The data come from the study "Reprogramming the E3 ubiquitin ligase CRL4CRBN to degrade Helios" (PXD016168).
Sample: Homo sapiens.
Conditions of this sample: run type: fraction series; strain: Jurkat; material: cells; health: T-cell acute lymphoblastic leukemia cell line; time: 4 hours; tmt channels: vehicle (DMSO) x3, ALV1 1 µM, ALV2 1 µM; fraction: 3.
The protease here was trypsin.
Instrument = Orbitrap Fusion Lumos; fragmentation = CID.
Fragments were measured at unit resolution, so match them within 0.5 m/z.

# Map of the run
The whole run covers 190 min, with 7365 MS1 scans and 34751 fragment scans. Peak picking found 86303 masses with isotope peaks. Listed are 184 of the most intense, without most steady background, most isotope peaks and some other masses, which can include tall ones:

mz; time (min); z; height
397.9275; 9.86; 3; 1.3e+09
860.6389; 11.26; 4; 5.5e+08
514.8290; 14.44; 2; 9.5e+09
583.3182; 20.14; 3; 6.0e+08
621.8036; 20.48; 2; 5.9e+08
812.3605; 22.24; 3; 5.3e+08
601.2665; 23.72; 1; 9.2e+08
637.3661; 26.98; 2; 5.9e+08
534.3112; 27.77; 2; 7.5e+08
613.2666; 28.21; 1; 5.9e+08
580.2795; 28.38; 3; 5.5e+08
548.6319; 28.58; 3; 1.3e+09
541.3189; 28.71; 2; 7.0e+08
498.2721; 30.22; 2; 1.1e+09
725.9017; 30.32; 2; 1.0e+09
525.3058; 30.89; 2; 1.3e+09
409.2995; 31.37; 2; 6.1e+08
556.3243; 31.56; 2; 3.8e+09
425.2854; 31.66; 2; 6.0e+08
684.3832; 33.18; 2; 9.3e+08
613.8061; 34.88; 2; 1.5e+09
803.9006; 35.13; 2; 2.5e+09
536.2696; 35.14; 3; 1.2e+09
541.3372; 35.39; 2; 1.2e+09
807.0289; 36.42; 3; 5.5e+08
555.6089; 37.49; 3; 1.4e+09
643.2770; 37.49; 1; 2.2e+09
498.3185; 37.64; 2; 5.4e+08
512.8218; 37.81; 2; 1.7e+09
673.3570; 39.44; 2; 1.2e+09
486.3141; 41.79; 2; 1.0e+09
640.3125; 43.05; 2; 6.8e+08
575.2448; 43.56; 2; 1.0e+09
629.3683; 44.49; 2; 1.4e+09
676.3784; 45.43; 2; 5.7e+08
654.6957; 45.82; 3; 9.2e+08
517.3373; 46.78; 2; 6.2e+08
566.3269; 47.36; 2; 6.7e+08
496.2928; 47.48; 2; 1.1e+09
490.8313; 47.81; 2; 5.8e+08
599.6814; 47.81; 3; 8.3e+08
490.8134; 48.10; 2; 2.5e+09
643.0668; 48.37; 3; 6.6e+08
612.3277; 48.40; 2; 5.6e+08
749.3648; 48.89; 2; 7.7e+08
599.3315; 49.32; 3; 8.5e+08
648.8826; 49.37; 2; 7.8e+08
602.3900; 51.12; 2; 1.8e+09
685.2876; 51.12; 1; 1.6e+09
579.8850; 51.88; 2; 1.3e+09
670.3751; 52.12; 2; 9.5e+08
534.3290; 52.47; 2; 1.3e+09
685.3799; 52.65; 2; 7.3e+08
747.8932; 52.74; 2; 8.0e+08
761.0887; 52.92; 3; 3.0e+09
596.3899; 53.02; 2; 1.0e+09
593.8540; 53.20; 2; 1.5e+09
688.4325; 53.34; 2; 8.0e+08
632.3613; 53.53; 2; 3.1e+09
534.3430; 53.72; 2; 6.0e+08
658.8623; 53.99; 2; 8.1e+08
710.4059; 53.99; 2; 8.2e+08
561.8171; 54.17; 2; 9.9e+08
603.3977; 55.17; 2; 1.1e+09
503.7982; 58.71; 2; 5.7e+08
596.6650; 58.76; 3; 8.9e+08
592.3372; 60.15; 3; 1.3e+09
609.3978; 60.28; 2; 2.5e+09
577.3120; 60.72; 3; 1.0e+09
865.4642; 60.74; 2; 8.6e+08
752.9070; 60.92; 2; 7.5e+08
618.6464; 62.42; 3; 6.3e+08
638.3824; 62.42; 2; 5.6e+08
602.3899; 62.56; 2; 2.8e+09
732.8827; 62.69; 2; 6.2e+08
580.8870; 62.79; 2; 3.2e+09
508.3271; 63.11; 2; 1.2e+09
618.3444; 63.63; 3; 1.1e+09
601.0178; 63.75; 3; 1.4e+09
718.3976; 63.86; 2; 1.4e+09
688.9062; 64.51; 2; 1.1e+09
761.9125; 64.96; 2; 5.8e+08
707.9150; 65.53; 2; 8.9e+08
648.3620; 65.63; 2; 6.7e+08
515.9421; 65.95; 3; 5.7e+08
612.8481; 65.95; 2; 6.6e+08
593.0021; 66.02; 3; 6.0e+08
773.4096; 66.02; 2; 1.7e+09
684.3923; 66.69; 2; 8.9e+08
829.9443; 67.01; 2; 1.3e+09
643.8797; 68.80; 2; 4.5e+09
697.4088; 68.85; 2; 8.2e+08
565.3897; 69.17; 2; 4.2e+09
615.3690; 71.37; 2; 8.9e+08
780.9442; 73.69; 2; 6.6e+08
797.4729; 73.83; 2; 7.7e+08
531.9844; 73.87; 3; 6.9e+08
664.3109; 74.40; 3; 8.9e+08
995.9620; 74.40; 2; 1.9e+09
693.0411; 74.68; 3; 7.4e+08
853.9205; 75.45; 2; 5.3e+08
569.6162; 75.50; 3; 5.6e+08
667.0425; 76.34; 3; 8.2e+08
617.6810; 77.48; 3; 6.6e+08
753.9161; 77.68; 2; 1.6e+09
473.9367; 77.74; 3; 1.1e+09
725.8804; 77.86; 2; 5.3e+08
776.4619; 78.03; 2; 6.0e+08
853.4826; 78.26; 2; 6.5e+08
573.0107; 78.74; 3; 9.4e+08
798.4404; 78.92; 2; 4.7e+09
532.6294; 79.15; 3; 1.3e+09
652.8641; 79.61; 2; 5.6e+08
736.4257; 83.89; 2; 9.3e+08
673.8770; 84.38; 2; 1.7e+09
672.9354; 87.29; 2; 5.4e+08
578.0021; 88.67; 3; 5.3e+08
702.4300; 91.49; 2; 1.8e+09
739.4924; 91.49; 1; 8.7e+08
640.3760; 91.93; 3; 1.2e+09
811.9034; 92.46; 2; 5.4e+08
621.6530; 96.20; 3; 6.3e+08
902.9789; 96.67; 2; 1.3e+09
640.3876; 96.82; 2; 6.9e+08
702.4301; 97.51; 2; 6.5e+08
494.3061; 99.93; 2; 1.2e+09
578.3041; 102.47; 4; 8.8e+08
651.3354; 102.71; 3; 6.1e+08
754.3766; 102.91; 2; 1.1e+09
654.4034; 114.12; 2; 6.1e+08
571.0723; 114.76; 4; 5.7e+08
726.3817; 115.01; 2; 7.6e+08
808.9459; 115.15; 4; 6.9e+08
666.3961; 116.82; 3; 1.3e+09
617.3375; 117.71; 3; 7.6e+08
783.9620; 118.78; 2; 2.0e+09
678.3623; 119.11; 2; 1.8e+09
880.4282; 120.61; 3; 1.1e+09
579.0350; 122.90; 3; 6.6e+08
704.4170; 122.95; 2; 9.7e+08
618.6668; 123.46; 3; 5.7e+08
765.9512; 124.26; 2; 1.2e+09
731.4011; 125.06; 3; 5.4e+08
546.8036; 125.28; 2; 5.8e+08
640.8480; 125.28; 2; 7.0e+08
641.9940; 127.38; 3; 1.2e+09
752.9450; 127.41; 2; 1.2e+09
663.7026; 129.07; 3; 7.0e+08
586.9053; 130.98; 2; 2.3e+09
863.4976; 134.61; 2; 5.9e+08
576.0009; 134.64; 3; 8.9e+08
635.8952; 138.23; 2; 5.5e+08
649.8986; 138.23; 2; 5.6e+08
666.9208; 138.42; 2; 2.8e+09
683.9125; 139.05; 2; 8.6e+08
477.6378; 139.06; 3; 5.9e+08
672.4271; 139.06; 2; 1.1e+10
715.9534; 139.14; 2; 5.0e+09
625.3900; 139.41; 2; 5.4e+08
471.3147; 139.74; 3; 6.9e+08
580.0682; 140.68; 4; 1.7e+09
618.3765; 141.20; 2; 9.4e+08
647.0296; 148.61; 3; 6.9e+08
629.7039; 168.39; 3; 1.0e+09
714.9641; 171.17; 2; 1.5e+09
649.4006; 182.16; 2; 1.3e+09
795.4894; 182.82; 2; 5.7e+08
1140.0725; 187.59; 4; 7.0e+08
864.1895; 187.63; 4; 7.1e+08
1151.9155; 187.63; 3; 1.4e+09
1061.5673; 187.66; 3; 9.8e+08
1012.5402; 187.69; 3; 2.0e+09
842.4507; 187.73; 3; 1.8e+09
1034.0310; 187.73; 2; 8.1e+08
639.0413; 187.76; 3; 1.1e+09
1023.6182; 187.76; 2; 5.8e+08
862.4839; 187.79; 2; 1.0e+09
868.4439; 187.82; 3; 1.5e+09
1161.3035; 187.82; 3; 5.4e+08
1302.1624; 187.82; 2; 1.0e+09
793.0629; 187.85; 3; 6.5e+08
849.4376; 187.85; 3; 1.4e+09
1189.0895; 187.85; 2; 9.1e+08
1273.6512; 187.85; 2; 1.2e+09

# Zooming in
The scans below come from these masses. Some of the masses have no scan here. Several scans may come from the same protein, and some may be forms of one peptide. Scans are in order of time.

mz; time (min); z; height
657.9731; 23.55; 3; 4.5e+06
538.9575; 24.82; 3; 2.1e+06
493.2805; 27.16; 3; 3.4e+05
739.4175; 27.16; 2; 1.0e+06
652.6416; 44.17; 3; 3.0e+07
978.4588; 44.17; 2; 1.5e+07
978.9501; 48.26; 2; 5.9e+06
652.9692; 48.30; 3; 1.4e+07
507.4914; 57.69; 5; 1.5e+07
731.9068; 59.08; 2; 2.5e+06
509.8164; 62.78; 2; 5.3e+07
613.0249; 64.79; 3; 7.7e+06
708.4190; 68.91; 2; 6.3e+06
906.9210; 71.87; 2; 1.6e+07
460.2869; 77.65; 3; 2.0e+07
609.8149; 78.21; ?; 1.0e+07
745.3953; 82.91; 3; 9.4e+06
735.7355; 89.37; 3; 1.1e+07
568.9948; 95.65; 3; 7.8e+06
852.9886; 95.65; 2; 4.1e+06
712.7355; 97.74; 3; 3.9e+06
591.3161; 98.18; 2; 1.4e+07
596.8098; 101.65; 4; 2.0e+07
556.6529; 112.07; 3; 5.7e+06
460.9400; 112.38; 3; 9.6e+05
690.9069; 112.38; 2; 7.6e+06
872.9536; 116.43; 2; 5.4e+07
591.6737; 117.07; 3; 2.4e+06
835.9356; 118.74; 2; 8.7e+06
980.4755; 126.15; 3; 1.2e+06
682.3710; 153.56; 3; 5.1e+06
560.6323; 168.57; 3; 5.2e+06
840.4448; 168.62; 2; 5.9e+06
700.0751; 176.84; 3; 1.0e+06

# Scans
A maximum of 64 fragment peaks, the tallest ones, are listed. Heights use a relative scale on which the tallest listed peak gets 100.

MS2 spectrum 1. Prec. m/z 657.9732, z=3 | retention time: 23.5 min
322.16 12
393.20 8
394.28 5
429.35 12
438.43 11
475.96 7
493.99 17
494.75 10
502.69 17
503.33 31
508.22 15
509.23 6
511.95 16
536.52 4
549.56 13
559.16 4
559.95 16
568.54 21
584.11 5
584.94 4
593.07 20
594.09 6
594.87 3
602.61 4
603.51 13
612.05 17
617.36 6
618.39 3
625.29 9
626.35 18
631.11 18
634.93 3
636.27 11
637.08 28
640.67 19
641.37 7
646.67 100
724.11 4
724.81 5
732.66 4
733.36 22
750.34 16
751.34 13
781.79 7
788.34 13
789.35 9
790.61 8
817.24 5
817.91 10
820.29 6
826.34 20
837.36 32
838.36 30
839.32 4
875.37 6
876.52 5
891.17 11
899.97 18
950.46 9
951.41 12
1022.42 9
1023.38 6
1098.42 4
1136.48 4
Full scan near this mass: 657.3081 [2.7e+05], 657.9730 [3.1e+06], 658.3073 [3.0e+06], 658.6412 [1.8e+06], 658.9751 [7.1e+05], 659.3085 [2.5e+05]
Fragment annotation: y2 = 322.16, y3 = 393.20, y4 = 508.22, y5 = 636.27, y6 = 750.34, y7 = 837.36, y8 = 950.46, y8²⁺ = 475.96, y9²⁺ = 549.56, y10²⁺ = 593.07, b3 = 503.33, b4 = 617.36, b6 = 788.34, b7 = 875.37, b8 = 1022.42, b8²⁺ = 511.95, b9²⁺ = 568.54, b10²⁺ = 612.05, b13²⁺ = 790.61, b14²⁺ = 826.34, y7-NH3 = 820.29, b8-H2O²⁺ = 502.69, y4 iso1 = 509.23, b4 iso1 = 618.39, b8 iso1 = 1023.38
Assignment: [+229.1629]-ADSNGNSM[+15.9949]LSNQDAFR - very strong, 99%

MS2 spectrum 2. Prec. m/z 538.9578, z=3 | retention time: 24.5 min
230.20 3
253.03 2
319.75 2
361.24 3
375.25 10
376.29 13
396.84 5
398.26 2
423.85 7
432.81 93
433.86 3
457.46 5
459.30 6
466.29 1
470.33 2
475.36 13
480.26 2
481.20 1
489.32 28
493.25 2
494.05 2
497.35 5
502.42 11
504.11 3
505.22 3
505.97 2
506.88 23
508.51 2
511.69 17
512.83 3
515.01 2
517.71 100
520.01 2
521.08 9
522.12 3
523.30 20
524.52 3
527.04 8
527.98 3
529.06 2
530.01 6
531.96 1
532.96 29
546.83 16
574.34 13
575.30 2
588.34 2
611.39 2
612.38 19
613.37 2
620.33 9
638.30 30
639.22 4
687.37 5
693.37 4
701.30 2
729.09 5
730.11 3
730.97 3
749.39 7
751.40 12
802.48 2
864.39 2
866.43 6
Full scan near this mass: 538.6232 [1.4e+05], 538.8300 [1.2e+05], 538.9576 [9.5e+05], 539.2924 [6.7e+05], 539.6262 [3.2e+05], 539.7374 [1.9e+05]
Fragment annotation: y1 = 376.29, y2 = 523.30, y3 = 638.30, y4 = 751.40, y5 = 866.43, y6²⁺ = 502.42, b2 = 398.26, b3 = 497.35, b4 = 612.38, b5 = 749.39, b5²⁺ = 375.25, b6 = 864.39, b6²⁺ = 432.81, b7²⁺ = 489.32, b8²⁺ = 546.83, b9²⁺ or y3-H2O = 620.33, parent-H2O³⁺ = 532.96, b4 iso1 = 613.37, y3 iso1 = 639.22
Assignment: [+229.1629]-PAVDHDIDM[+15.9949]K[+229.1629] - very strong, 99%

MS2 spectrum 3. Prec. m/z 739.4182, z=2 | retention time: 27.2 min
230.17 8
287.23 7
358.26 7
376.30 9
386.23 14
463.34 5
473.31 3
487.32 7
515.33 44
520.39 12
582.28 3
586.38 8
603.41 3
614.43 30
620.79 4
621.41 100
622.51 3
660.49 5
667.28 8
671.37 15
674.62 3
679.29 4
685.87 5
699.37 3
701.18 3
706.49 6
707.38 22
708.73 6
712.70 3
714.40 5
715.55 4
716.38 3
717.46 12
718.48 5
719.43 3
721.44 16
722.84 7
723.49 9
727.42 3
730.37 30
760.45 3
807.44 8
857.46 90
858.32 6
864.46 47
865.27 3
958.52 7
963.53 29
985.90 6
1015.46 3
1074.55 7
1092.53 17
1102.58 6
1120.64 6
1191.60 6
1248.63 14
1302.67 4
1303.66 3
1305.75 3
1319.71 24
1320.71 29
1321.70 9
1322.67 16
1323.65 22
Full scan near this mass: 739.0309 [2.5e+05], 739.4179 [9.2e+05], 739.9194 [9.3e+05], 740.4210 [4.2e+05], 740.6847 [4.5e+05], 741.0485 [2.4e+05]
Fragment annotation: y1 = 376.30, y2 = 463.34, y3 = 520.39, y4 = 621.41, y6 = 807.44, y7 = 864.46, y8 = 963.53, y9 = 1092.53, y10 = 1191.60, b1 = 287.23, b2 = 386.23, b3 = 515.33, b4 = 614.43, b5 = 671.37, b7 = 857.46, b8 = 958.52, b9 = 1015.46, b10 = 1102.58, y4-H2O = 603.41, a3 = 487.32, a4 = 586.38, a6 = 714.40, parent-H2O²⁺ = 730.37, y4 iso1 = 622.51, b7 iso1 = 858.32, y7 iso1 = 865.27
Assignment: [+229.1629]-GVEVGADTGSK[+229.1629] - very strong, 99%

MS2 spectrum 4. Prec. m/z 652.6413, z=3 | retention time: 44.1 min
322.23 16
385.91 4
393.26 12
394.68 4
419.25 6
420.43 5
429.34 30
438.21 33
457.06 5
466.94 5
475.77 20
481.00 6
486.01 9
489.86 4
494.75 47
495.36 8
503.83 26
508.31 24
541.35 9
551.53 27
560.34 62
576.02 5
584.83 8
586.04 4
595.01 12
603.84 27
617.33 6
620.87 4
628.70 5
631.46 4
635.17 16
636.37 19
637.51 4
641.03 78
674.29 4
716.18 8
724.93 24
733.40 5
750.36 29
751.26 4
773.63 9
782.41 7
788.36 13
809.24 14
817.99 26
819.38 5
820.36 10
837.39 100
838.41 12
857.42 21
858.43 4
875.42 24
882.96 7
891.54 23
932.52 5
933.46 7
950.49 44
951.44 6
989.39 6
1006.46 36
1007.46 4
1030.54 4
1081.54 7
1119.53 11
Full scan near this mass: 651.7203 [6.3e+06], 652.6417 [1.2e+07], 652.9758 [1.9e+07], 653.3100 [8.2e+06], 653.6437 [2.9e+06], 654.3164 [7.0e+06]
Compared with scan 1, this peptide measures about 16.00 Da lighter. The peaks in common include that scan's y2, y3, y4, y5, y6, y7, y8 and y8²⁺. Moved by the same mass, divided by the ion's charge: that scan's b8 to 1006.46, b8²⁺ to 503.83, b9²⁺ to 560.34, b10²⁺ to 603.84, b13²⁺ to 782.41.
Fragment annotation: y2 = 322.23, y3 = 393.26, y4 = 508.31, y5 = 636.37, y6 = 750.36, y7 = 837.39, y7²⁺ = 419.25, y8 = 950.49, y8²⁺ = 475.77, y9 = 1081.54, y9²⁺ = 541.35, y10²⁺ = 584.83, b4 = 617.33, b5 = 674.29, b6 = 788.36, b7 = 875.42, b7²⁺ = 438.21, b8 = 1006.46, b8²⁺ = 503.83, b9 = 1119.53, b9²⁺ = 560.34, b10²⁺ = 603.84, b12²⁺ = 724.93, b13²⁺ = 782.41, b14²⁺ = 817.99, b15²⁺ = 891.54, y6-NH3 = 733.40, y7-NH3 = 820.36, y8-H2O = 932.52, y8-NH3 = 933.46, b7-H2O = 857.42, b8-NH3 = 989.39, b8-H2O²⁺ = 494.75, b10-H2O²⁺ = 595.01, y5 iso1 = 637.51, y6 iso1 = 751.26, y7 iso1 = 838.41, y8 iso1 = 951.44, b8 iso1 = 1007.46
Assignment: [+229.1629]-ADSNGNSMLSNQDAFR - very strong, 99%

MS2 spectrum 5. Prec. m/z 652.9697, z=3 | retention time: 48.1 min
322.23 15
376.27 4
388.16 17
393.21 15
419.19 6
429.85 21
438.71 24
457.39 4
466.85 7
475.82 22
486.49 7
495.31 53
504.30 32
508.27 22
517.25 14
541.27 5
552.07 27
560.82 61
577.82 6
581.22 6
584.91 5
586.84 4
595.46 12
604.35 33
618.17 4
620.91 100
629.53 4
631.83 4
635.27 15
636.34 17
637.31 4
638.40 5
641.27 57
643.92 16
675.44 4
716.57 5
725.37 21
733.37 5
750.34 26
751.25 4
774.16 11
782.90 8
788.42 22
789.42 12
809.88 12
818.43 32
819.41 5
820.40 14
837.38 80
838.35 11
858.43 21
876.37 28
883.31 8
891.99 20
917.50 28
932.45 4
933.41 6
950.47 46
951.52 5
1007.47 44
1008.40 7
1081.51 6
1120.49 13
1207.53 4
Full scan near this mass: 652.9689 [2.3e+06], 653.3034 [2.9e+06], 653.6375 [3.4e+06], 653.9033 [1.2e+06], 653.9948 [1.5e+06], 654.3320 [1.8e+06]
Against scan 4, this peptide measures about 0.99 Da heavier. Shared peaks include that scan's y6, y7, y7²⁺, y8, y8²⁺, y9, y9²⁺ and y10²⁺.
Fragment annotation: y2 = 322.23, y3 = 393.21, y4 = 508.27, y5 = 636.34, y6 = 750.34, y7 = 837.38, y7²⁺ = 419.19, y8 = 950.47, y8²⁺ = 475.82, y9 = 1081.51, y9²⁺ = 541.27, y10²⁺ = 584.91, b5 = 675.44, b7 = 876.37, b7²⁺ = 438.71, b8 = 1007.47, b8²⁺ = 504.30, b9 = 1120.49, b9²⁺ = 560.82, b10 = 1207.53, b10²⁺ = 604.35, b12²⁺ = 725.37, b13²⁺ = 782.90, b14²⁺ = 818.43, b15²⁺ = 891.99, y6-NH3 = 733.37, y8-H2O = 932.45, y8-NH3 = 933.41, y8-H2O²⁺ = 466.85, b7-H2O = 858.43, b8-H2O²⁺ = 495.31, b10-H2O²⁺ = 595.46, a2 = 388.16, y5 iso1 = 637.31, y6 iso1 = 751.25, y7 iso1 = 838.35, y8 iso1 = 951.52, b8 iso1 = 1008.40
Assignment: [+229.1629]-ADSN[+0.9840]GNSMLSNQDAFR - strong, 85%; alternatively [+229.1629]-ADSNGN[+0.9840]SMLSNQDAFR - very weak, 10%
Same sequence; the site is what is uncertain.

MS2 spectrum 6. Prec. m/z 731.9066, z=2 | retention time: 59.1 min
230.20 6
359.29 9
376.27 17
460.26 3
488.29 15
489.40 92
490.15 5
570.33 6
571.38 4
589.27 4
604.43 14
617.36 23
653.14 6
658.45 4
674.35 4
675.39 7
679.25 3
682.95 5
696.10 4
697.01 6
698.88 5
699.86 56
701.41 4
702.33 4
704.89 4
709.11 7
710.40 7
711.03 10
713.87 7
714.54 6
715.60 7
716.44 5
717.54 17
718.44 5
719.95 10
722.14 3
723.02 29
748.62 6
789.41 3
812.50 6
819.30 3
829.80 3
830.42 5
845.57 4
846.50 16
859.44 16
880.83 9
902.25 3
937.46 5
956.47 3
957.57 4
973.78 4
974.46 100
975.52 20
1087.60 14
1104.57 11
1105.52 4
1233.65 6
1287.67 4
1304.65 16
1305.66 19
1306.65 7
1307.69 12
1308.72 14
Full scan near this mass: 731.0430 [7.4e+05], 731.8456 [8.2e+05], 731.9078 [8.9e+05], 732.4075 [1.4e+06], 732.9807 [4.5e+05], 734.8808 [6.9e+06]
Fragment annotation: y1 = 376.27, y2 = 489.40, y3 = 604.43, y5 = 846.50, y7 = 1104.57, b2 = 488.29, b3 = 617.36, b5 = 859.44, b6 = 974.46, b7 = 1087.60, y6-H2O = 957.57, b6-H2O = 956.47, a2 = 460.26, a3 = 589.27, b1 or y1-NH3 = 359.29, parent-H2O²⁺ = 723.02, y7 iso1 = 1105.52
Assignment: [+229.1629]-EEELEDIK[+229.1629] - very strong, 99%

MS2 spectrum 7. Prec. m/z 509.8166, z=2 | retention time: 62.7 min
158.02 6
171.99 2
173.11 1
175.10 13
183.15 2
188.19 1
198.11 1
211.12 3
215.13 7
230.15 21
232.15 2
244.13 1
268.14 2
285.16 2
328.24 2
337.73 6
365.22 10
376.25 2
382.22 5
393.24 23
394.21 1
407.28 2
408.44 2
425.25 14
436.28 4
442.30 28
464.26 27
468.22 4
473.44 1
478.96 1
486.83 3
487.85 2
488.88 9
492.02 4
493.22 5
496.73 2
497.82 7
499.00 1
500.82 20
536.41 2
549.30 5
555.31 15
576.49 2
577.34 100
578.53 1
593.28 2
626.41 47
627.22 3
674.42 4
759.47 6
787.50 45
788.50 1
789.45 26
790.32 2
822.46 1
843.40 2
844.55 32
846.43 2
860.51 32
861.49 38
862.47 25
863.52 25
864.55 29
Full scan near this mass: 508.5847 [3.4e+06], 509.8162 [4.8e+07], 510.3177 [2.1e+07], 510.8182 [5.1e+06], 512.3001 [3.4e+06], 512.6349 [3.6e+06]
Fragment annotation: y1 = 175.10, y2 = 232.15, y4 = 442.30, y5 = 555.31, y6 = 626.41, b1 = 393.24, b2 = 464.26, b3 = 577.34, b4 = 674.42, b5 = 787.50, b6 = 844.55, y1-NH3 = 158.02, y2-NH3 = 215.13, y4-NH3 = 425.25, a1 = 365.22, a2 = 436.28, a3 = 549.30, a5 = 759.47, parent-H2O²⁺ = 500.82, b1 iso1 = 394.21, b3 iso1 = 578.53, y6 iso1 = 627.22, b5 iso1 = 788.50
Assignment: [+229.1629]-YALPLGR - very strong, 99%

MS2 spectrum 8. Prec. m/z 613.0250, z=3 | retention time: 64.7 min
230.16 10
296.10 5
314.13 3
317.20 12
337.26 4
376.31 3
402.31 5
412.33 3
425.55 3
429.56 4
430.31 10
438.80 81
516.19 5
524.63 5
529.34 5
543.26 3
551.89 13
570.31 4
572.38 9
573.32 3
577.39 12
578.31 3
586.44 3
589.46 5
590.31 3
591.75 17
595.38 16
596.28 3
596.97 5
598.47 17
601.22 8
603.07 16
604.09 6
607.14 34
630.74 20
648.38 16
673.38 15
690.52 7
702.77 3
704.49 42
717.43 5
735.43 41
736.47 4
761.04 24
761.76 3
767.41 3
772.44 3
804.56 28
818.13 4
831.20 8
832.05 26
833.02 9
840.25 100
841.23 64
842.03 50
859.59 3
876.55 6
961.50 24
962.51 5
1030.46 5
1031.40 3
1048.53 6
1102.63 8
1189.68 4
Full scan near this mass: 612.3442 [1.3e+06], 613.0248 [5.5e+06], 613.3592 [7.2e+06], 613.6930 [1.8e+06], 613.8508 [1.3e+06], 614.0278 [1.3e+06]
Fragment annotation: y4 = 589.46, y5 = 690.52, y7 = 876.55, y7²⁺ = 438.80, y9 = 1102.63, y9²⁺ = 551.89, y10 = 1189.68, y10²⁺ = 595.38, y11²⁺ = 630.74, y12²⁺ = 704.49, y13²⁺ = 761.04, b1 = 317.20, b2 = 430.31, b3 = 577.39, b4 = 648.38, b5 = 735.43, b7 = 961.50, b8 = 1048.53, b12²⁺ = 832.05, y4-NH3 = 572.38, y5-NH3 = 673.38, y6-NH3 = 772.44, b2-H2O = 412.33, b5-H2O = 717.43, a2 = 402.31, a6 = 804.56, parent-H2O³⁺ = 607.14, y4-NH3 iso1 = 573.32, b3 iso1 = 578.31, b5 iso1 = 736.47, b7 iso1 = 962.51
Assignment: [+229.1629]-SIFASPESVTGK[+229.1629]VG - strong, 90%

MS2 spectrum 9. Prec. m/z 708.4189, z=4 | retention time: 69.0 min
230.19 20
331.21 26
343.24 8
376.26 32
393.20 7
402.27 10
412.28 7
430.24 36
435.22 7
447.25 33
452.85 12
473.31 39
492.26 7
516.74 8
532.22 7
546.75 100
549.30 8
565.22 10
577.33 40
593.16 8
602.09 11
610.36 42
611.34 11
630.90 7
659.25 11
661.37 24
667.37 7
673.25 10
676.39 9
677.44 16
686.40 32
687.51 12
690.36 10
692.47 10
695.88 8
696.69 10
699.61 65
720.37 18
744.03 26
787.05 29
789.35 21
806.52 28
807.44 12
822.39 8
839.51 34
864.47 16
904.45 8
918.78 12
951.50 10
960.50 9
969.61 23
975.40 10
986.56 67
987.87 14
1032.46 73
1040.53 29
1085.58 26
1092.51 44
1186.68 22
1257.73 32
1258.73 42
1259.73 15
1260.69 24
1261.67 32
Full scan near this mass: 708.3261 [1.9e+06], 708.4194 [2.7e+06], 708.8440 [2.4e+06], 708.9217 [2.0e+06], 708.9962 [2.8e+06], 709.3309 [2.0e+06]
Fragment annotation: no assignments
Assignment: no reliable match

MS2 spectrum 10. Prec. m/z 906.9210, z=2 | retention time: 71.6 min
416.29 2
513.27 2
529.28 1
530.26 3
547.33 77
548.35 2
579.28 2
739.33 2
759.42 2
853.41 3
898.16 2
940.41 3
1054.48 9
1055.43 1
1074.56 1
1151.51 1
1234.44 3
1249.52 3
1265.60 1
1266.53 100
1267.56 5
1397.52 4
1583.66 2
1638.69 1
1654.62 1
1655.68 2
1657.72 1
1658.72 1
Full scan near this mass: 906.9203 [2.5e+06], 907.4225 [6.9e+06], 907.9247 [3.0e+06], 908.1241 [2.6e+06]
Fragment annotation: y4 = 547.33, y6 = 759.42, y10 = 1234.44, y11 = 1397.52, b1 = 416.29, b2 = 579.28, b3 = 739.33, b5 = 940.41, b6 = 1054.48, b7 = 1151.51, b8 = 1266.53, b11 = 1638.69, y4-H2O = 529.28, y4-NH3 = 530.26, b8-NH3 = 1249.52, y4 iso1 = 548.35, b6 iso1 = 1055.43, b8 iso1 = 1267.56
Assignment: [+229.1629]-WYC[+57.0215]SNNPDPQFR - very strong, 99%

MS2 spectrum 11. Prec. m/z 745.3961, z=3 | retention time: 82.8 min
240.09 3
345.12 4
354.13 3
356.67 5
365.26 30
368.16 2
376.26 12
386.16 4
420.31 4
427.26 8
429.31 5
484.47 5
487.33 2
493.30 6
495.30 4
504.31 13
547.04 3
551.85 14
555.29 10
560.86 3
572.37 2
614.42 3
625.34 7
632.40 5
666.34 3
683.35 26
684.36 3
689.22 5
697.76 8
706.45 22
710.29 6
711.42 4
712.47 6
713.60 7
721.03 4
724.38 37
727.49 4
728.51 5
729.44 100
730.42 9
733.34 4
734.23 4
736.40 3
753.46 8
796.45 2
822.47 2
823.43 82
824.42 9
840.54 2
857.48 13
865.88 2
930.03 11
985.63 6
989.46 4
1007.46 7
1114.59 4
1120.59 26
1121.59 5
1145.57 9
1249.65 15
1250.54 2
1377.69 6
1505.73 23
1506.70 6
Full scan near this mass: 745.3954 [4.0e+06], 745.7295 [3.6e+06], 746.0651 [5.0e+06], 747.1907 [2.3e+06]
Fragment annotation: y1 = 376.26, y2 = 504.31, y3 = 632.40, y4 = 729.44, y4²⁺ = 365.26, y5 = 857.48, y5²⁺ = 429.31, y6 = 985.63, y6²⁺ = 493.30, y7 = 1114.59, y10²⁺ = 706.45, b4 = 710.29, b5 = 823.43, b7 = 1007.46, b8 = 1120.59, b8²⁺ = 560.86, b9 = 1249.65, b9²⁺ = 625.34, b10 = 1377.69, b11 = 1505.73, b11²⁺ = 753.46, b13²⁺ = 865.88, b14²⁺ = 930.03, y2-NH3 = 487.33, y4-NH3 = 712.47, y5-NH3 = 840.54, b7-H2O = 989.46, b7-H2O²⁺ = 495.30, b8-H2O²⁺ = 551.85, y4 iso1 = 730.42, b5 iso1 = 824.42, b8 iso1 = 1121.59, b9 iso1 = 1250.54, b11 iso1 = 1506.70
Assignment: [+229.1629]-SDDYLPSIEQQPQQK[+229.1629] - very strong, 99%

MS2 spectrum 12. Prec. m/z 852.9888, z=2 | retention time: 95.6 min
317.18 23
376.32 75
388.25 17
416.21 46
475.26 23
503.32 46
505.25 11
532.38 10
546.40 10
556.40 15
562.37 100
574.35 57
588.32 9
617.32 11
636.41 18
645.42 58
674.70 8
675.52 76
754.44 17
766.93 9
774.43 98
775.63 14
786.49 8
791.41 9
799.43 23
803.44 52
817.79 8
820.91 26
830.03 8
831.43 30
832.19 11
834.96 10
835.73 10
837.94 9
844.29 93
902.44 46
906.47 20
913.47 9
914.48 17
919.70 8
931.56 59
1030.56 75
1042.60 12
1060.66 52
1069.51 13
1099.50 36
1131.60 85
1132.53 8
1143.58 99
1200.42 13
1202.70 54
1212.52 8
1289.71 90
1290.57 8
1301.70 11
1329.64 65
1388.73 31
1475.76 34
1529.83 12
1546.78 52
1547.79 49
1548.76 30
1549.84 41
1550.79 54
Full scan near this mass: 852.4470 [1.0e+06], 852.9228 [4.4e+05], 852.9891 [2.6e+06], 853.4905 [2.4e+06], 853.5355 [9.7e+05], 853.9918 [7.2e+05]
Fragment annotation: y1 = 376.32, y2 = 562.37, y3 = 675.52, y4 = 803.44, y5 = 931.56, y6 = 1060.66, y7 = 1131.60, y8 = 1202.70, y9 = 1289.71, y10 = 1388.73, b1 = 317.18, b2 = 416.21, b3 = 503.32, b4 = 574.35, b5 = 645.42, b6 = 774.43, b7 = 902.44, b8 = 1030.56, b9 = 1143.58, b10 = 1329.64, y4-NH3 = 786.49, y5-NH3 = 914.48, y6-H2O = 1042.60, y9-H2O²⁺ = 636.41, b4-H2O = 556.40, a2 = 388.25, a3 = 475.26, a4 = 546.40, a10 = 1301.70, parent-H2O²⁺ = 844.29, y7 iso1 = 1132.53, y9 iso1 = 1290.57
Assignment: [+229.1629]-SVSAAEQQLWK[+229.1629] - very strong, 99%

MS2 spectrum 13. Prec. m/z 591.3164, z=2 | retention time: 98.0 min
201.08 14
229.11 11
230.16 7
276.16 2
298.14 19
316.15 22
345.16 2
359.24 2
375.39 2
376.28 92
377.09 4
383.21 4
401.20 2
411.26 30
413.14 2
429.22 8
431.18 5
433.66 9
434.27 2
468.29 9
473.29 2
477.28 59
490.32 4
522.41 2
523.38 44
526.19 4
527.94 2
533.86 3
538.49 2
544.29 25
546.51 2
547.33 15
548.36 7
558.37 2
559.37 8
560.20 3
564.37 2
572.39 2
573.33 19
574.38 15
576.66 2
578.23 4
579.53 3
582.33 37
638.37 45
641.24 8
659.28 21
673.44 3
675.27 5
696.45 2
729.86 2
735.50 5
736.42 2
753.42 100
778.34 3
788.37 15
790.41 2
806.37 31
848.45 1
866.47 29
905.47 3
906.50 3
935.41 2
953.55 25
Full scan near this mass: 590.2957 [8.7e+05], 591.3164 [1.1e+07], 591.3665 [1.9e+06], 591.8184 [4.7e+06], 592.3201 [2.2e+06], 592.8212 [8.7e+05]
Fragment annotation: y1 = 376.28, y2 = 523.38, y3 = 638.37, y4 = 753.42, y5 = 866.47, y5²⁺ = 433.66, y6 = 953.55, y6²⁺ = 477.28, y7²⁺ = 533.86, b2 = 229.11, b3 = 316.15, b4 = 429.22, b5 = 544.29, b6 = 659.28, b7 = 806.37, y4-H2O = 735.50, y6-H2O²⁺ = 468.29, b3-H2O = 298.14, b4-H2O = 411.26, b5-H2O = 526.19, b6-H2O = 641.24, b7-H2O = 788.37, a2 = 201.08, a4 = 401.20, a7 = 778.34, parent-H2O²⁺ = 582.33, y1 iso1 = 377.09
Assignment: DLSLDDFK[+229.1629] - very strong, 99%

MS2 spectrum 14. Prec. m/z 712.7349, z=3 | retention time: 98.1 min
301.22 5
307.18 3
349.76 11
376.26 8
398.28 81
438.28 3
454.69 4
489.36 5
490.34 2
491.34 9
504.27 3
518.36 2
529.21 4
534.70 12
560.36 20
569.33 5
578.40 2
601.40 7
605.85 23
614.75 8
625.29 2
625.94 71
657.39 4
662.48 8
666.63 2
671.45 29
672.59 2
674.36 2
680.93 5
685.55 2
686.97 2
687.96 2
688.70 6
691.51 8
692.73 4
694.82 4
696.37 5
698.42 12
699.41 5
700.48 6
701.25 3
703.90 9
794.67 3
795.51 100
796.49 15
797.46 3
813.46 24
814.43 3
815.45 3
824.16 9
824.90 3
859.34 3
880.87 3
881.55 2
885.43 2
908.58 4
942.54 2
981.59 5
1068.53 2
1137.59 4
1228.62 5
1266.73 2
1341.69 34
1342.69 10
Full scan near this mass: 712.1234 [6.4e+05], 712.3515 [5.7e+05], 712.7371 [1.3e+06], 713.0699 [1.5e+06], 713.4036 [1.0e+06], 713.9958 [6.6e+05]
Fragment annotation: y1 = 376.26, y2 = 504.27, y3 = 601.40, y3²⁺ = 301.22, y4 = 698.42, y4²⁺ = 349.76, y5 = 795.51, y6 = 908.58, b5 = 700.48, b6 = 813.46, b8 = 981.59, b8²⁺ = 491.34, b10 = 1228.62, b10²⁺ = 614.75, b11 = 1341.69, b11²⁺ = 671.45, b15²⁺ = 880.87, y8-H2O = 1137.59, y8-H2O²⁺ = 569.33, y13-NH3²⁺ = 824.16, b10-H2O²⁺ = 605.85, y5²⁺ or b2-H2O = 398.28, b9²⁺ or y7²⁺ = 534.70, y4 iso1 = 699.41, y5 iso1 = 796.49, b6 iso1 = 814.43, b11 iso1 = 1342.69
Assignment: [+229.1629]-GEGVQLPASC[+57.0215]LPPPQK[+229.1629] - very strong, 99%

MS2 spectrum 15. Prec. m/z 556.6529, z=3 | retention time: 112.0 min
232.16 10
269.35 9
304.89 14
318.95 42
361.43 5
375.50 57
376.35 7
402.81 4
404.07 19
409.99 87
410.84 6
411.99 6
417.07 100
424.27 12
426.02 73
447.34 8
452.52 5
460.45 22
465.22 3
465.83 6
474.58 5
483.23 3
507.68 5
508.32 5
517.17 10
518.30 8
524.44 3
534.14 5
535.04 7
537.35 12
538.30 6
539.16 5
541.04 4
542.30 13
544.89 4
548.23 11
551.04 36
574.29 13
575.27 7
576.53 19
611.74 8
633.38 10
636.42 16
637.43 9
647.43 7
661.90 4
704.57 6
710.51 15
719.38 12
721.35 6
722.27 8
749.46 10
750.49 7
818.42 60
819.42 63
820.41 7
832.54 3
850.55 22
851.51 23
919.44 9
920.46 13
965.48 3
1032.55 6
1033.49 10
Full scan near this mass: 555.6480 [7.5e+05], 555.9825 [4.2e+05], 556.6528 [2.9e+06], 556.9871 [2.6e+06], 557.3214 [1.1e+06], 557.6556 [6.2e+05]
Fragment annotation: y2 = 232.16, y4 = 404.07, y6 = 574.29, y7 = 721.35, y7²⁺ = 361.43, y8 = 818.42, y8²⁺ = 409.99, y9 = 919.44, y9²⁺ = 460.45, y10 = 1032.55, b2 = 424.27, b3 = 537.35, b3²⁺ = 269.35, b4 = 636.42, b4²⁺ = 318.95, b5 = 749.46, b5²⁺ = 375.50, b6 = 850.55, b6²⁺ = 426.02, b8²⁺ = 548.23, b9²⁺ = 576.53, b10²⁺ = 633.38, b12²⁺ = 719.38, b6-H2O = 832.54, y5 or y10²⁺ = 517.17, parent-H2O³⁺ = 551.04
Assignment: [+229.1629]-GHLVLTPFGIGDGR - very strong, 99%

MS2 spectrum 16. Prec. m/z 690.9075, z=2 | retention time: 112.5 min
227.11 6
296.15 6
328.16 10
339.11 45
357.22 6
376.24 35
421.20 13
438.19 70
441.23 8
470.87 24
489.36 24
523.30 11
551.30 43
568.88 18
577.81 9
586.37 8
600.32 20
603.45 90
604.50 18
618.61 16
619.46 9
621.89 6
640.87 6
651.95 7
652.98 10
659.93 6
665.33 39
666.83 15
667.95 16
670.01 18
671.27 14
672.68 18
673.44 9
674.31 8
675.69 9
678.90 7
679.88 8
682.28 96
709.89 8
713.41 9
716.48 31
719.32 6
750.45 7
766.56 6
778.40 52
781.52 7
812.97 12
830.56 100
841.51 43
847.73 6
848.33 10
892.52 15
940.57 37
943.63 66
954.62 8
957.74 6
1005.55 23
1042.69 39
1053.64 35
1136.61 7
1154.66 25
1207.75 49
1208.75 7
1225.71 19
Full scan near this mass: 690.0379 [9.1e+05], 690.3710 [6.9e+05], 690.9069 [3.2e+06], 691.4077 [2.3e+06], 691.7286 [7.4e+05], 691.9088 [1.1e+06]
Fragment annotation: y2 = 227.11, y3 = 328.16, y4 = 441.23, y7 = 781.52, b3 = 600.32, b4 = 713.41, b5 = 841.51, b6 = 940.57, b7 = 1053.64, b8 = 1154.66, b9 = 1225.71, y8-H2O = 892.52, y9-H2O = 1005.55, b8-H2O = 1136.61, b9-H2O = 1207.75, parent-H2O²⁺ = 682.28
Assignment: [+229.1629]-QLELQVLTAH - very strong, 99%

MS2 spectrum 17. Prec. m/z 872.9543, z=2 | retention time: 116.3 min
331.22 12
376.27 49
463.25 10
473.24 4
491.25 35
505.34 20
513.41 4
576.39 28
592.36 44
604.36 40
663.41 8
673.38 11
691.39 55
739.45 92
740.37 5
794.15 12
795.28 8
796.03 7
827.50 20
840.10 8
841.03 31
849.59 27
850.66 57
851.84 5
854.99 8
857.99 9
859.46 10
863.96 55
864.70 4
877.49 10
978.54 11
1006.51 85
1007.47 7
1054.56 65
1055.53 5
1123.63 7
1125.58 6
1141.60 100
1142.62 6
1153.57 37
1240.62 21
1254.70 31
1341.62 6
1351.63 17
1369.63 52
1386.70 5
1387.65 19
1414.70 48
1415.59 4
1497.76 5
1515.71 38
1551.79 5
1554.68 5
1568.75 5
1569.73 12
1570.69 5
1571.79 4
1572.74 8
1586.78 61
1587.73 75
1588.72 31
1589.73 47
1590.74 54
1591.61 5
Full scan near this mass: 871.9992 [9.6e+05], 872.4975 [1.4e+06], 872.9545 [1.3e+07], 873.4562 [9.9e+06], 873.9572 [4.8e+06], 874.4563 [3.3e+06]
Fragment annotation: y1 = 376.27, y2 = 505.34, y3 = 592.36, y4 = 739.45, y6 = 1054.56, y7 = 1141.60, y8 = 1254.70, y9 = 1414.70, b1 = 331.22, b2 = 491.25, b3 = 604.36, b4 = 691.39, b5 = 877.49, b6 = 1006.51, b7 = 1153.57, b8 = 1240.62, b9 = 1369.63, y7-H2O = 1123.63, b2-H2O = 473.24, b4-H2O = 673.38, b5-H2O = 859.46, b9-H2O = 1351.63, a2 = 463.25, a3 = 576.39, a4 = 663.41, a6 = 978.54, a7 = 1125.58, a9 = 1341.62, parent-H2O²⁺ = 863.96, y4 iso1 = 740.37, b6 iso1 = 1007.47, y6 iso1 = 1055.53, y7 iso1 = 1142.62, y9 iso1 = 1415.59
Assignment: [+229.1629]-TC[+57.0215]LSWEFSEK[+229.1629] - very strong, 99%

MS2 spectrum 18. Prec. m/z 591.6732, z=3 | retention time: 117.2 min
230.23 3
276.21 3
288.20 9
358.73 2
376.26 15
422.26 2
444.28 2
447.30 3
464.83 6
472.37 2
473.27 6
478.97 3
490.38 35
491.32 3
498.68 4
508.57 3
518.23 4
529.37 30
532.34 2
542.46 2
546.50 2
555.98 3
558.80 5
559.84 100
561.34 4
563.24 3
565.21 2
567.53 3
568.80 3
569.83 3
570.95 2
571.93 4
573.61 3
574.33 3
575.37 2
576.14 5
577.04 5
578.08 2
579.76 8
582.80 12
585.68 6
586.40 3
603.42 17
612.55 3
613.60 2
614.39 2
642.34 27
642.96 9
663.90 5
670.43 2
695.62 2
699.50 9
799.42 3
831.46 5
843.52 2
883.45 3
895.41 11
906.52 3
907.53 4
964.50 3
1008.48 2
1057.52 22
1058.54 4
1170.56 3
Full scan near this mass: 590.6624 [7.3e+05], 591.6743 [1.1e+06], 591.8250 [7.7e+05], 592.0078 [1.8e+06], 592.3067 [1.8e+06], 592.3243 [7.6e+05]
Fragment annotation: y1 = 376.26, y2 = 490.38, y3 = 603.42, b2 = 444.28, b4 = 670.43, b5 = 799.42, b6²⁺ = 464.83, b7 = 1057.52, b7²⁺ = 529.37, b8 = 1170.56, y2-H2O = 472.37, y2-NH3 = 473.27, b9²⁺ or a4 = 642.34, b10²⁺ or y4-NH3 = 699.50, y2 iso1 = 491.32, b7 iso1 = 1058.54
Assignment: [+229.1629]-LTPEEEEILNK[+229.1629] - very strong, 99%

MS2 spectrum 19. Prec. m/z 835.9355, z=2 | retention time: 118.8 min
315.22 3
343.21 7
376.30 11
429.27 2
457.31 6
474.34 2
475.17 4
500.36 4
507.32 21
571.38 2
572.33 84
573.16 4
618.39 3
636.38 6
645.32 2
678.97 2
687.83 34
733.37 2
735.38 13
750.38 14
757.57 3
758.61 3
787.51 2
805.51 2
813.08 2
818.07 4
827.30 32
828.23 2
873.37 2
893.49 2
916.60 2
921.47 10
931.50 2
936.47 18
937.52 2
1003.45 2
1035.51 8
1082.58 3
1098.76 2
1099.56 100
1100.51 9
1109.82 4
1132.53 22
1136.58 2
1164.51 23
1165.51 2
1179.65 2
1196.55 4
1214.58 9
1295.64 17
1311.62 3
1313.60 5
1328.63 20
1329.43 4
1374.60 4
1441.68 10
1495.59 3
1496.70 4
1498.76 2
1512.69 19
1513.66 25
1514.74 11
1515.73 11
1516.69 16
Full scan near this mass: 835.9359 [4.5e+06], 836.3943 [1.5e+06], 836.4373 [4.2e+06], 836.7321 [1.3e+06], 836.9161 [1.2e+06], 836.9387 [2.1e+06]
Fragment annotation: y1 = 376.30, y2 = 507.32, y3 = 636.38, y4 = 750.38, y5 = 936.47, y6 = 1099.56, y7 = 1214.58, y8 = 1328.63, b1 = 343.21, b2 = 457.31, b3 = 572.33, b4 = 735.38, b5 = 921.47, b6 = 1035.51, b7 = 1164.51, b8 = 1295.64, y3-H2O = 618.39, y4-NH3 = 733.37, y6-NH3 = 1082.58, y7-H2O = 1196.55, y8-NH3 = 1311.62, a1 = 315.22, a2 = 429.27, a5 = 893.49, parent-H2O²⁺ = 827.30, b3 iso1 = 573.16, y5 iso1 = 937.52, y6 iso1 = 1100.51, b7 iso1 = 1165.51
Assignment: [+229.1629]-LNDYWNEMK[+229.1629] - very strong, 99%

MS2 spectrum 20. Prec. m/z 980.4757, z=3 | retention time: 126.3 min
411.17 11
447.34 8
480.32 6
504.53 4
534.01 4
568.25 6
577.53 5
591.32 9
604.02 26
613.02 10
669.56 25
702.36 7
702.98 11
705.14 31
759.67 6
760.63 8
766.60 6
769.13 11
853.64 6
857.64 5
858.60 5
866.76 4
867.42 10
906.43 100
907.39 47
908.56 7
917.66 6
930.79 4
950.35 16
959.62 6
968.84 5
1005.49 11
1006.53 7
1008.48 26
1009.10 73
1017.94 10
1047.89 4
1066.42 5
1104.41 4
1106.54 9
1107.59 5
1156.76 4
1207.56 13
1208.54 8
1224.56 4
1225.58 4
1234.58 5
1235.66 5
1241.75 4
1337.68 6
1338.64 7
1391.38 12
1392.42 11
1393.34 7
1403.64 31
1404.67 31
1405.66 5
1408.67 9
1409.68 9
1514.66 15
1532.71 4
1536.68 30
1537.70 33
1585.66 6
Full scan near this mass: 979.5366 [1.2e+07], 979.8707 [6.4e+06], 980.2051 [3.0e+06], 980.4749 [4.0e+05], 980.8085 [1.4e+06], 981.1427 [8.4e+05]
Fragment annotation: y5 = 591.32, y8 = 906.43, y9 = 1005.49, y10 = 1106.54, y11 = 1207.56, y13 = 1403.64, y13²⁺ = 702.36, y14²⁺ = 766.60, b7 = 1066.42, b9 = 1224.56, b9²⁺ = 613.02, b10 = 1337.68, b10²⁺ = 669.56, b11 = 1408.67, b12 = 1536.68, b12²⁺ = 769.13, b14²⁺ = 867.42, b15²⁺ = 917.66, b17²⁺ = 1017.94, y14-NH3 = 1514.66, b17-H2O²⁺ = 1008.48, y8 iso1 = 907.39, y9 iso1 = 1006.53, y10 iso1 = 1107.59, y11 iso1 = 1208.54, b9 iso1 = 1225.58, y13 iso1 = 1404.67, b11 iso1 = 1409.68, b12 iso1 = 1537.70
Assignment: [+229.1629]-TPPPSY[+79.9663]NSALAQPVTTVPSMGETER - weak, 60%; alternatively [+229.1629]-TPPPS[+79.9663]YNSALAQPVTTVPSMGETER - very weak, 20%
Same sequence; the site is what is uncertain.

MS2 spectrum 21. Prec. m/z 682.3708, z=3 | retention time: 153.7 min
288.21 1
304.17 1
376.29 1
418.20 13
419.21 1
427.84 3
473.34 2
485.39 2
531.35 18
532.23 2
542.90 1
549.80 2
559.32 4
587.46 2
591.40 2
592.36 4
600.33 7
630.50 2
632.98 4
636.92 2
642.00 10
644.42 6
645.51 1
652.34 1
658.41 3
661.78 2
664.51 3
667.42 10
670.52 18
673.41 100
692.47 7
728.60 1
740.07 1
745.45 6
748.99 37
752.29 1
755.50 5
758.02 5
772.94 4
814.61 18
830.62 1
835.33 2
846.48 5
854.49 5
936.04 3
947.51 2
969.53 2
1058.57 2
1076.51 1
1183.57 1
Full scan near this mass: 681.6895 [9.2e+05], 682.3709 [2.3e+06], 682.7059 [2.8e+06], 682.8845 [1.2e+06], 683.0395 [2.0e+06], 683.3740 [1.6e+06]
Fragment annotation: y3 = 418.20, y4 = 531.35, y5 = 644.42, y6 = 745.45, y7 = 846.48, y8 = 947.51, b3 = 559.32, b5 = 755.50, b6 = 854.49, b8²⁺ = 549.80, b9²⁺ = 600.33, b12²⁺ = 758.02, b13²⁺ = 814.61, b15²⁺ = 936.04, y9-H2O = 1058.57, b9-H2O²⁺ = 591.40, b10-H2O²⁺ = 642.00, b11-H2O²⁺ = 692.47, b12-H2O²⁺ = 748.99, y3 iso1 = 419.21, y4 iso1 = 532.23, y5 iso1 = 645.51
Assignment: [+229.1629]-SELPVVDETTTLLNER - very strong, 99%

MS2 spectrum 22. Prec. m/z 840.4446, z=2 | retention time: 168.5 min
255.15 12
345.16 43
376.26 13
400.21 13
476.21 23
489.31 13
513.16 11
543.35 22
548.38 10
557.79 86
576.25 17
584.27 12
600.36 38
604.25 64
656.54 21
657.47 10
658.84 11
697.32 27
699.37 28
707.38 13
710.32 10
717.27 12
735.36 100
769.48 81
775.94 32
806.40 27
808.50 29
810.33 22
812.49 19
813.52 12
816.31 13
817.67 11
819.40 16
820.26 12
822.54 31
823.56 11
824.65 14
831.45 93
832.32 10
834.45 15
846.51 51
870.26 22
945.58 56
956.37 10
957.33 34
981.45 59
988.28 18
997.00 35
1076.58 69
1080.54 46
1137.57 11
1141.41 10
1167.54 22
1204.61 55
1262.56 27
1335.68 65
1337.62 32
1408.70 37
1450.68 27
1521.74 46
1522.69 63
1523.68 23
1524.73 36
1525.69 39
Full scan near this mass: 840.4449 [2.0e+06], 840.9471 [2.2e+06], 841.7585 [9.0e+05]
Fragment annotation: y4 = 400.21, y5 = 513.16, y6 = 600.36, y7 = 699.37, y8 = 846.51, y9 = 945.58, y10 = 1076.58, y11 = 1204.61, y12 = 1335.68, b1 = 345.16, b2 = 476.21, b3 = 604.25, b4 = 735.36, b5 = 834.45, b6 = 981.45, b7 = 1080.54, b8 = 1167.54, b10 = 1337.62, b11 = 1408.70, y2-NH3 = 255.15, b4-H2O = 717.27, b5-H2O = 816.31, b9-H2O = 1262.56, a3 = 576.25, a4 = 707.38, a5 = 806.40, parent-H2O²⁺ = 831.45
Assignment: [+229.1629]-DMQMVFVSLGAPR - very strong, 99%

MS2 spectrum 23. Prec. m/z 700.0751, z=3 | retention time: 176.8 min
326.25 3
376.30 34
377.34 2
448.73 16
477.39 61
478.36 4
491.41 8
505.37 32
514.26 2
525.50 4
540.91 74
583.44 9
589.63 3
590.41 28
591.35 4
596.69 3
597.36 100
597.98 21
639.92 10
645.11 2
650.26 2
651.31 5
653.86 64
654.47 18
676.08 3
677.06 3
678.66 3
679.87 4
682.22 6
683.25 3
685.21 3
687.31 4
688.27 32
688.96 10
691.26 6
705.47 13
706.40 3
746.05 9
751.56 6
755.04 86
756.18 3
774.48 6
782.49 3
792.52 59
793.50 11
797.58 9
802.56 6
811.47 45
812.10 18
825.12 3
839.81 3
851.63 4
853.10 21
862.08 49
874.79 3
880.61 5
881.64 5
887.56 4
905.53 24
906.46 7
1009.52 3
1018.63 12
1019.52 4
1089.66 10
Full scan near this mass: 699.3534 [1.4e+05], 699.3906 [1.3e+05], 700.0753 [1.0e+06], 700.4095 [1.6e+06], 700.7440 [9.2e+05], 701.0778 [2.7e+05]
Fragment annotation: y1 = 376.30, y2 = 477.39, y3 = 590.41, y4 = 705.47, y5 = 792.52, y6 = 905.53, y7 = 1018.63, y8 = 1089.66, b4 = 514.26, b5 = 651.31, b6 = 782.49, b7²⁺ = 448.73, b8 = 1009.52, b8²⁺ = 505.37, b9²⁺ = 540.91, b10²⁺ = 597.36, b11²⁺ = 653.86, b13²⁺ = 755.04, b14²⁺ = 811.47, b15²⁺ = 862.08, y5-H2O = 774.48, y6-H2O = 887.56, b13-H2O²⁺ = 746.05, b15-H2O²⁺ = 853.10, y1 iso1 = 377.34, y2 iso1 = 478.36, y3 iso1 = 591.35, y4 iso1 = 706.40, y5 iso1 = 793.50, y7 iso1 = 1019.52
Assignment: [+229.1629]-GGLGHMNIALLSDLTK[+229.1629] - very strong, 99%

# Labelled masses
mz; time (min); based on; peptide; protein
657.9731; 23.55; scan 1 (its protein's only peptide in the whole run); [+229.1629]-ADSNGNSM[+15.9949]LSNQDAFR; DEF6 (rests on one peptide)
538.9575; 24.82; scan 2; [+229.1629]-PAVDHDIDM[+15.9949]K[+229.1629]; MORC3
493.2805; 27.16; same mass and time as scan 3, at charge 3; [+229.1629]-GVEVGADTGSK[+229.1629]; CHD7
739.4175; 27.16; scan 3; [+229.1629]-GVEVGADTGSK[+229.1629]; CHD7
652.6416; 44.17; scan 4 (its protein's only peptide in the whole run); [+229.1629]-ADSNGNSMLSNQDAFR; DEF6 (rests on one peptide)
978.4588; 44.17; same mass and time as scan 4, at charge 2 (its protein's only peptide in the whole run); [+229.1629]-ADSNGNSMLSNQDAFR; DEF6 (rests on one peptide)
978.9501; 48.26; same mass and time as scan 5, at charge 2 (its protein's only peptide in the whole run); [+229.1629]-ADSN[+0.9840]GNSMLSNQDAFR (site uncertain); DEF6 (rests on one peptide)
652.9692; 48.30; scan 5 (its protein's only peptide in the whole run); [+229.1629]-ADSN[+0.9840]GNSMLSNQDAFR (site uncertain); DEF6 (rests on one peptide)
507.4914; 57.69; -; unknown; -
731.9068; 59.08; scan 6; [+229.1629]-EEELEDIK[+229.1629]; USP34
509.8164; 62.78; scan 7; [+229.1629]-YALPLGR; RPS8
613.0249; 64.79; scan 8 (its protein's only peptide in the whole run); [+229.1629]-SIFASPESVTGK[+229.1629]VG; SMNDC1 (rests on one peptide)
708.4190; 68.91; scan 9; unknown; -
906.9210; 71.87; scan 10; [+229.1629]-WYC[+57.0215]SNNPDPQFR; MORC3
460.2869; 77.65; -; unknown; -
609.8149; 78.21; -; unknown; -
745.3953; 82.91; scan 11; [+229.1629]-SDDYLPSIEQQPQQK[+229.1629]; CHD7
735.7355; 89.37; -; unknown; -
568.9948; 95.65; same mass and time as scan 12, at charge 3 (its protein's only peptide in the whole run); [+229.1629]-SVSAAEQQLWK[+229.1629]; EDRF1 (rests on one peptide)
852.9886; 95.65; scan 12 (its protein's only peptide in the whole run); [+229.1629]-SVSAAEQQLWK[+229.1629]; EDRF1 (rests on one peptide)
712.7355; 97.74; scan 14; [+229.1629]-GEGVQLPASC[+57.0215]LPPPQK[+229.1629]; USP34
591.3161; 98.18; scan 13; DLSLDDFK[+229.1629]; PRDX3
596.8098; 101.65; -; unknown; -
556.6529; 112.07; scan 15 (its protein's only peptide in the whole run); [+229.1629]-GHLVLTPFGIGDGR; ZNF48 (rests on one peptide)
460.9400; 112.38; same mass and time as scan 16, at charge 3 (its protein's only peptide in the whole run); [+229.1629]-QLELQVLTAH; KDM5C (or a close relative) (rests on one peptide)
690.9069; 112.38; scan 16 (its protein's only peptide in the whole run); [+229.1629]-QLELQVLTAH; KDM5C (or a close relative) (rests on one peptide)
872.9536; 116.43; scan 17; [+229.1629]-TC[+57.0215]LSWEFSEK[+229.1629]; ERCC6L
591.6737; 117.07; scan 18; [+229.1629]-LTPEEEEILNK[+229.1629]; RPS8
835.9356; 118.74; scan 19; [+229.1629]-LNDYWNEMK[+229.1629]; MORC3
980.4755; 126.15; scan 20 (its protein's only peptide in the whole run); [+229.1629]-TPPPSY[+79.9663]NSALAQPVTTVPSMGETER (uncertain); UVRAG, if the peptide is right (rests on one peptide)
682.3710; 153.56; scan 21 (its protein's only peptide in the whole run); [+229.1629]-SELPVVDETTTLLNER; CNNM4 (rests on one peptide)
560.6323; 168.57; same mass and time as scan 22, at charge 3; [+229.1629]-DMQMVFVSLGAPR; USP34
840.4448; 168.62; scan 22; [+229.1629]-DMQMVFVSLGAPR; USP34
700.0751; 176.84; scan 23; [+229.1629]-GGLGHMNIALLSDLTK[+229.1629]; PRDX3

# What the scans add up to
- Scans 2, 10 and 19: 3 peptides of MORC family CW-type zinc finger protein 3 (MORC3, Q14149). These scans cover residues 378-386, 433-444 and 588-597 of its 939 residues.
- Scans 3 and 11: 2 peptides of Chromodomain-helicase-DNA-binding protein 7 (CHD7, Q9P2D1). These scans cover residues 583-597 and 2220-2230 of its 2997 residues.
- Scans 6, 14 and 22: 3 peptides of Ubiquitin carboxyl-terminal hydrolase 34 (USP34, Q70CQ2). These scans cover residues 1304-1316, 1321-1336 and 2915-2922 of its 3546 residues.
- Scans 7 and 18: 2 peptides of Small ribosomal subunit protein eS8 (RPS8, P62241). These scans cover residues 117-123 and 129-139 of its 208 residues.
- Scans 13 and 23: 2 peptides of Thioredoxin-dependent peroxide reductase, mitochondrial (PRDX3, P30048). These scans cover residues 84-91 and 151-166 of its 256 residues.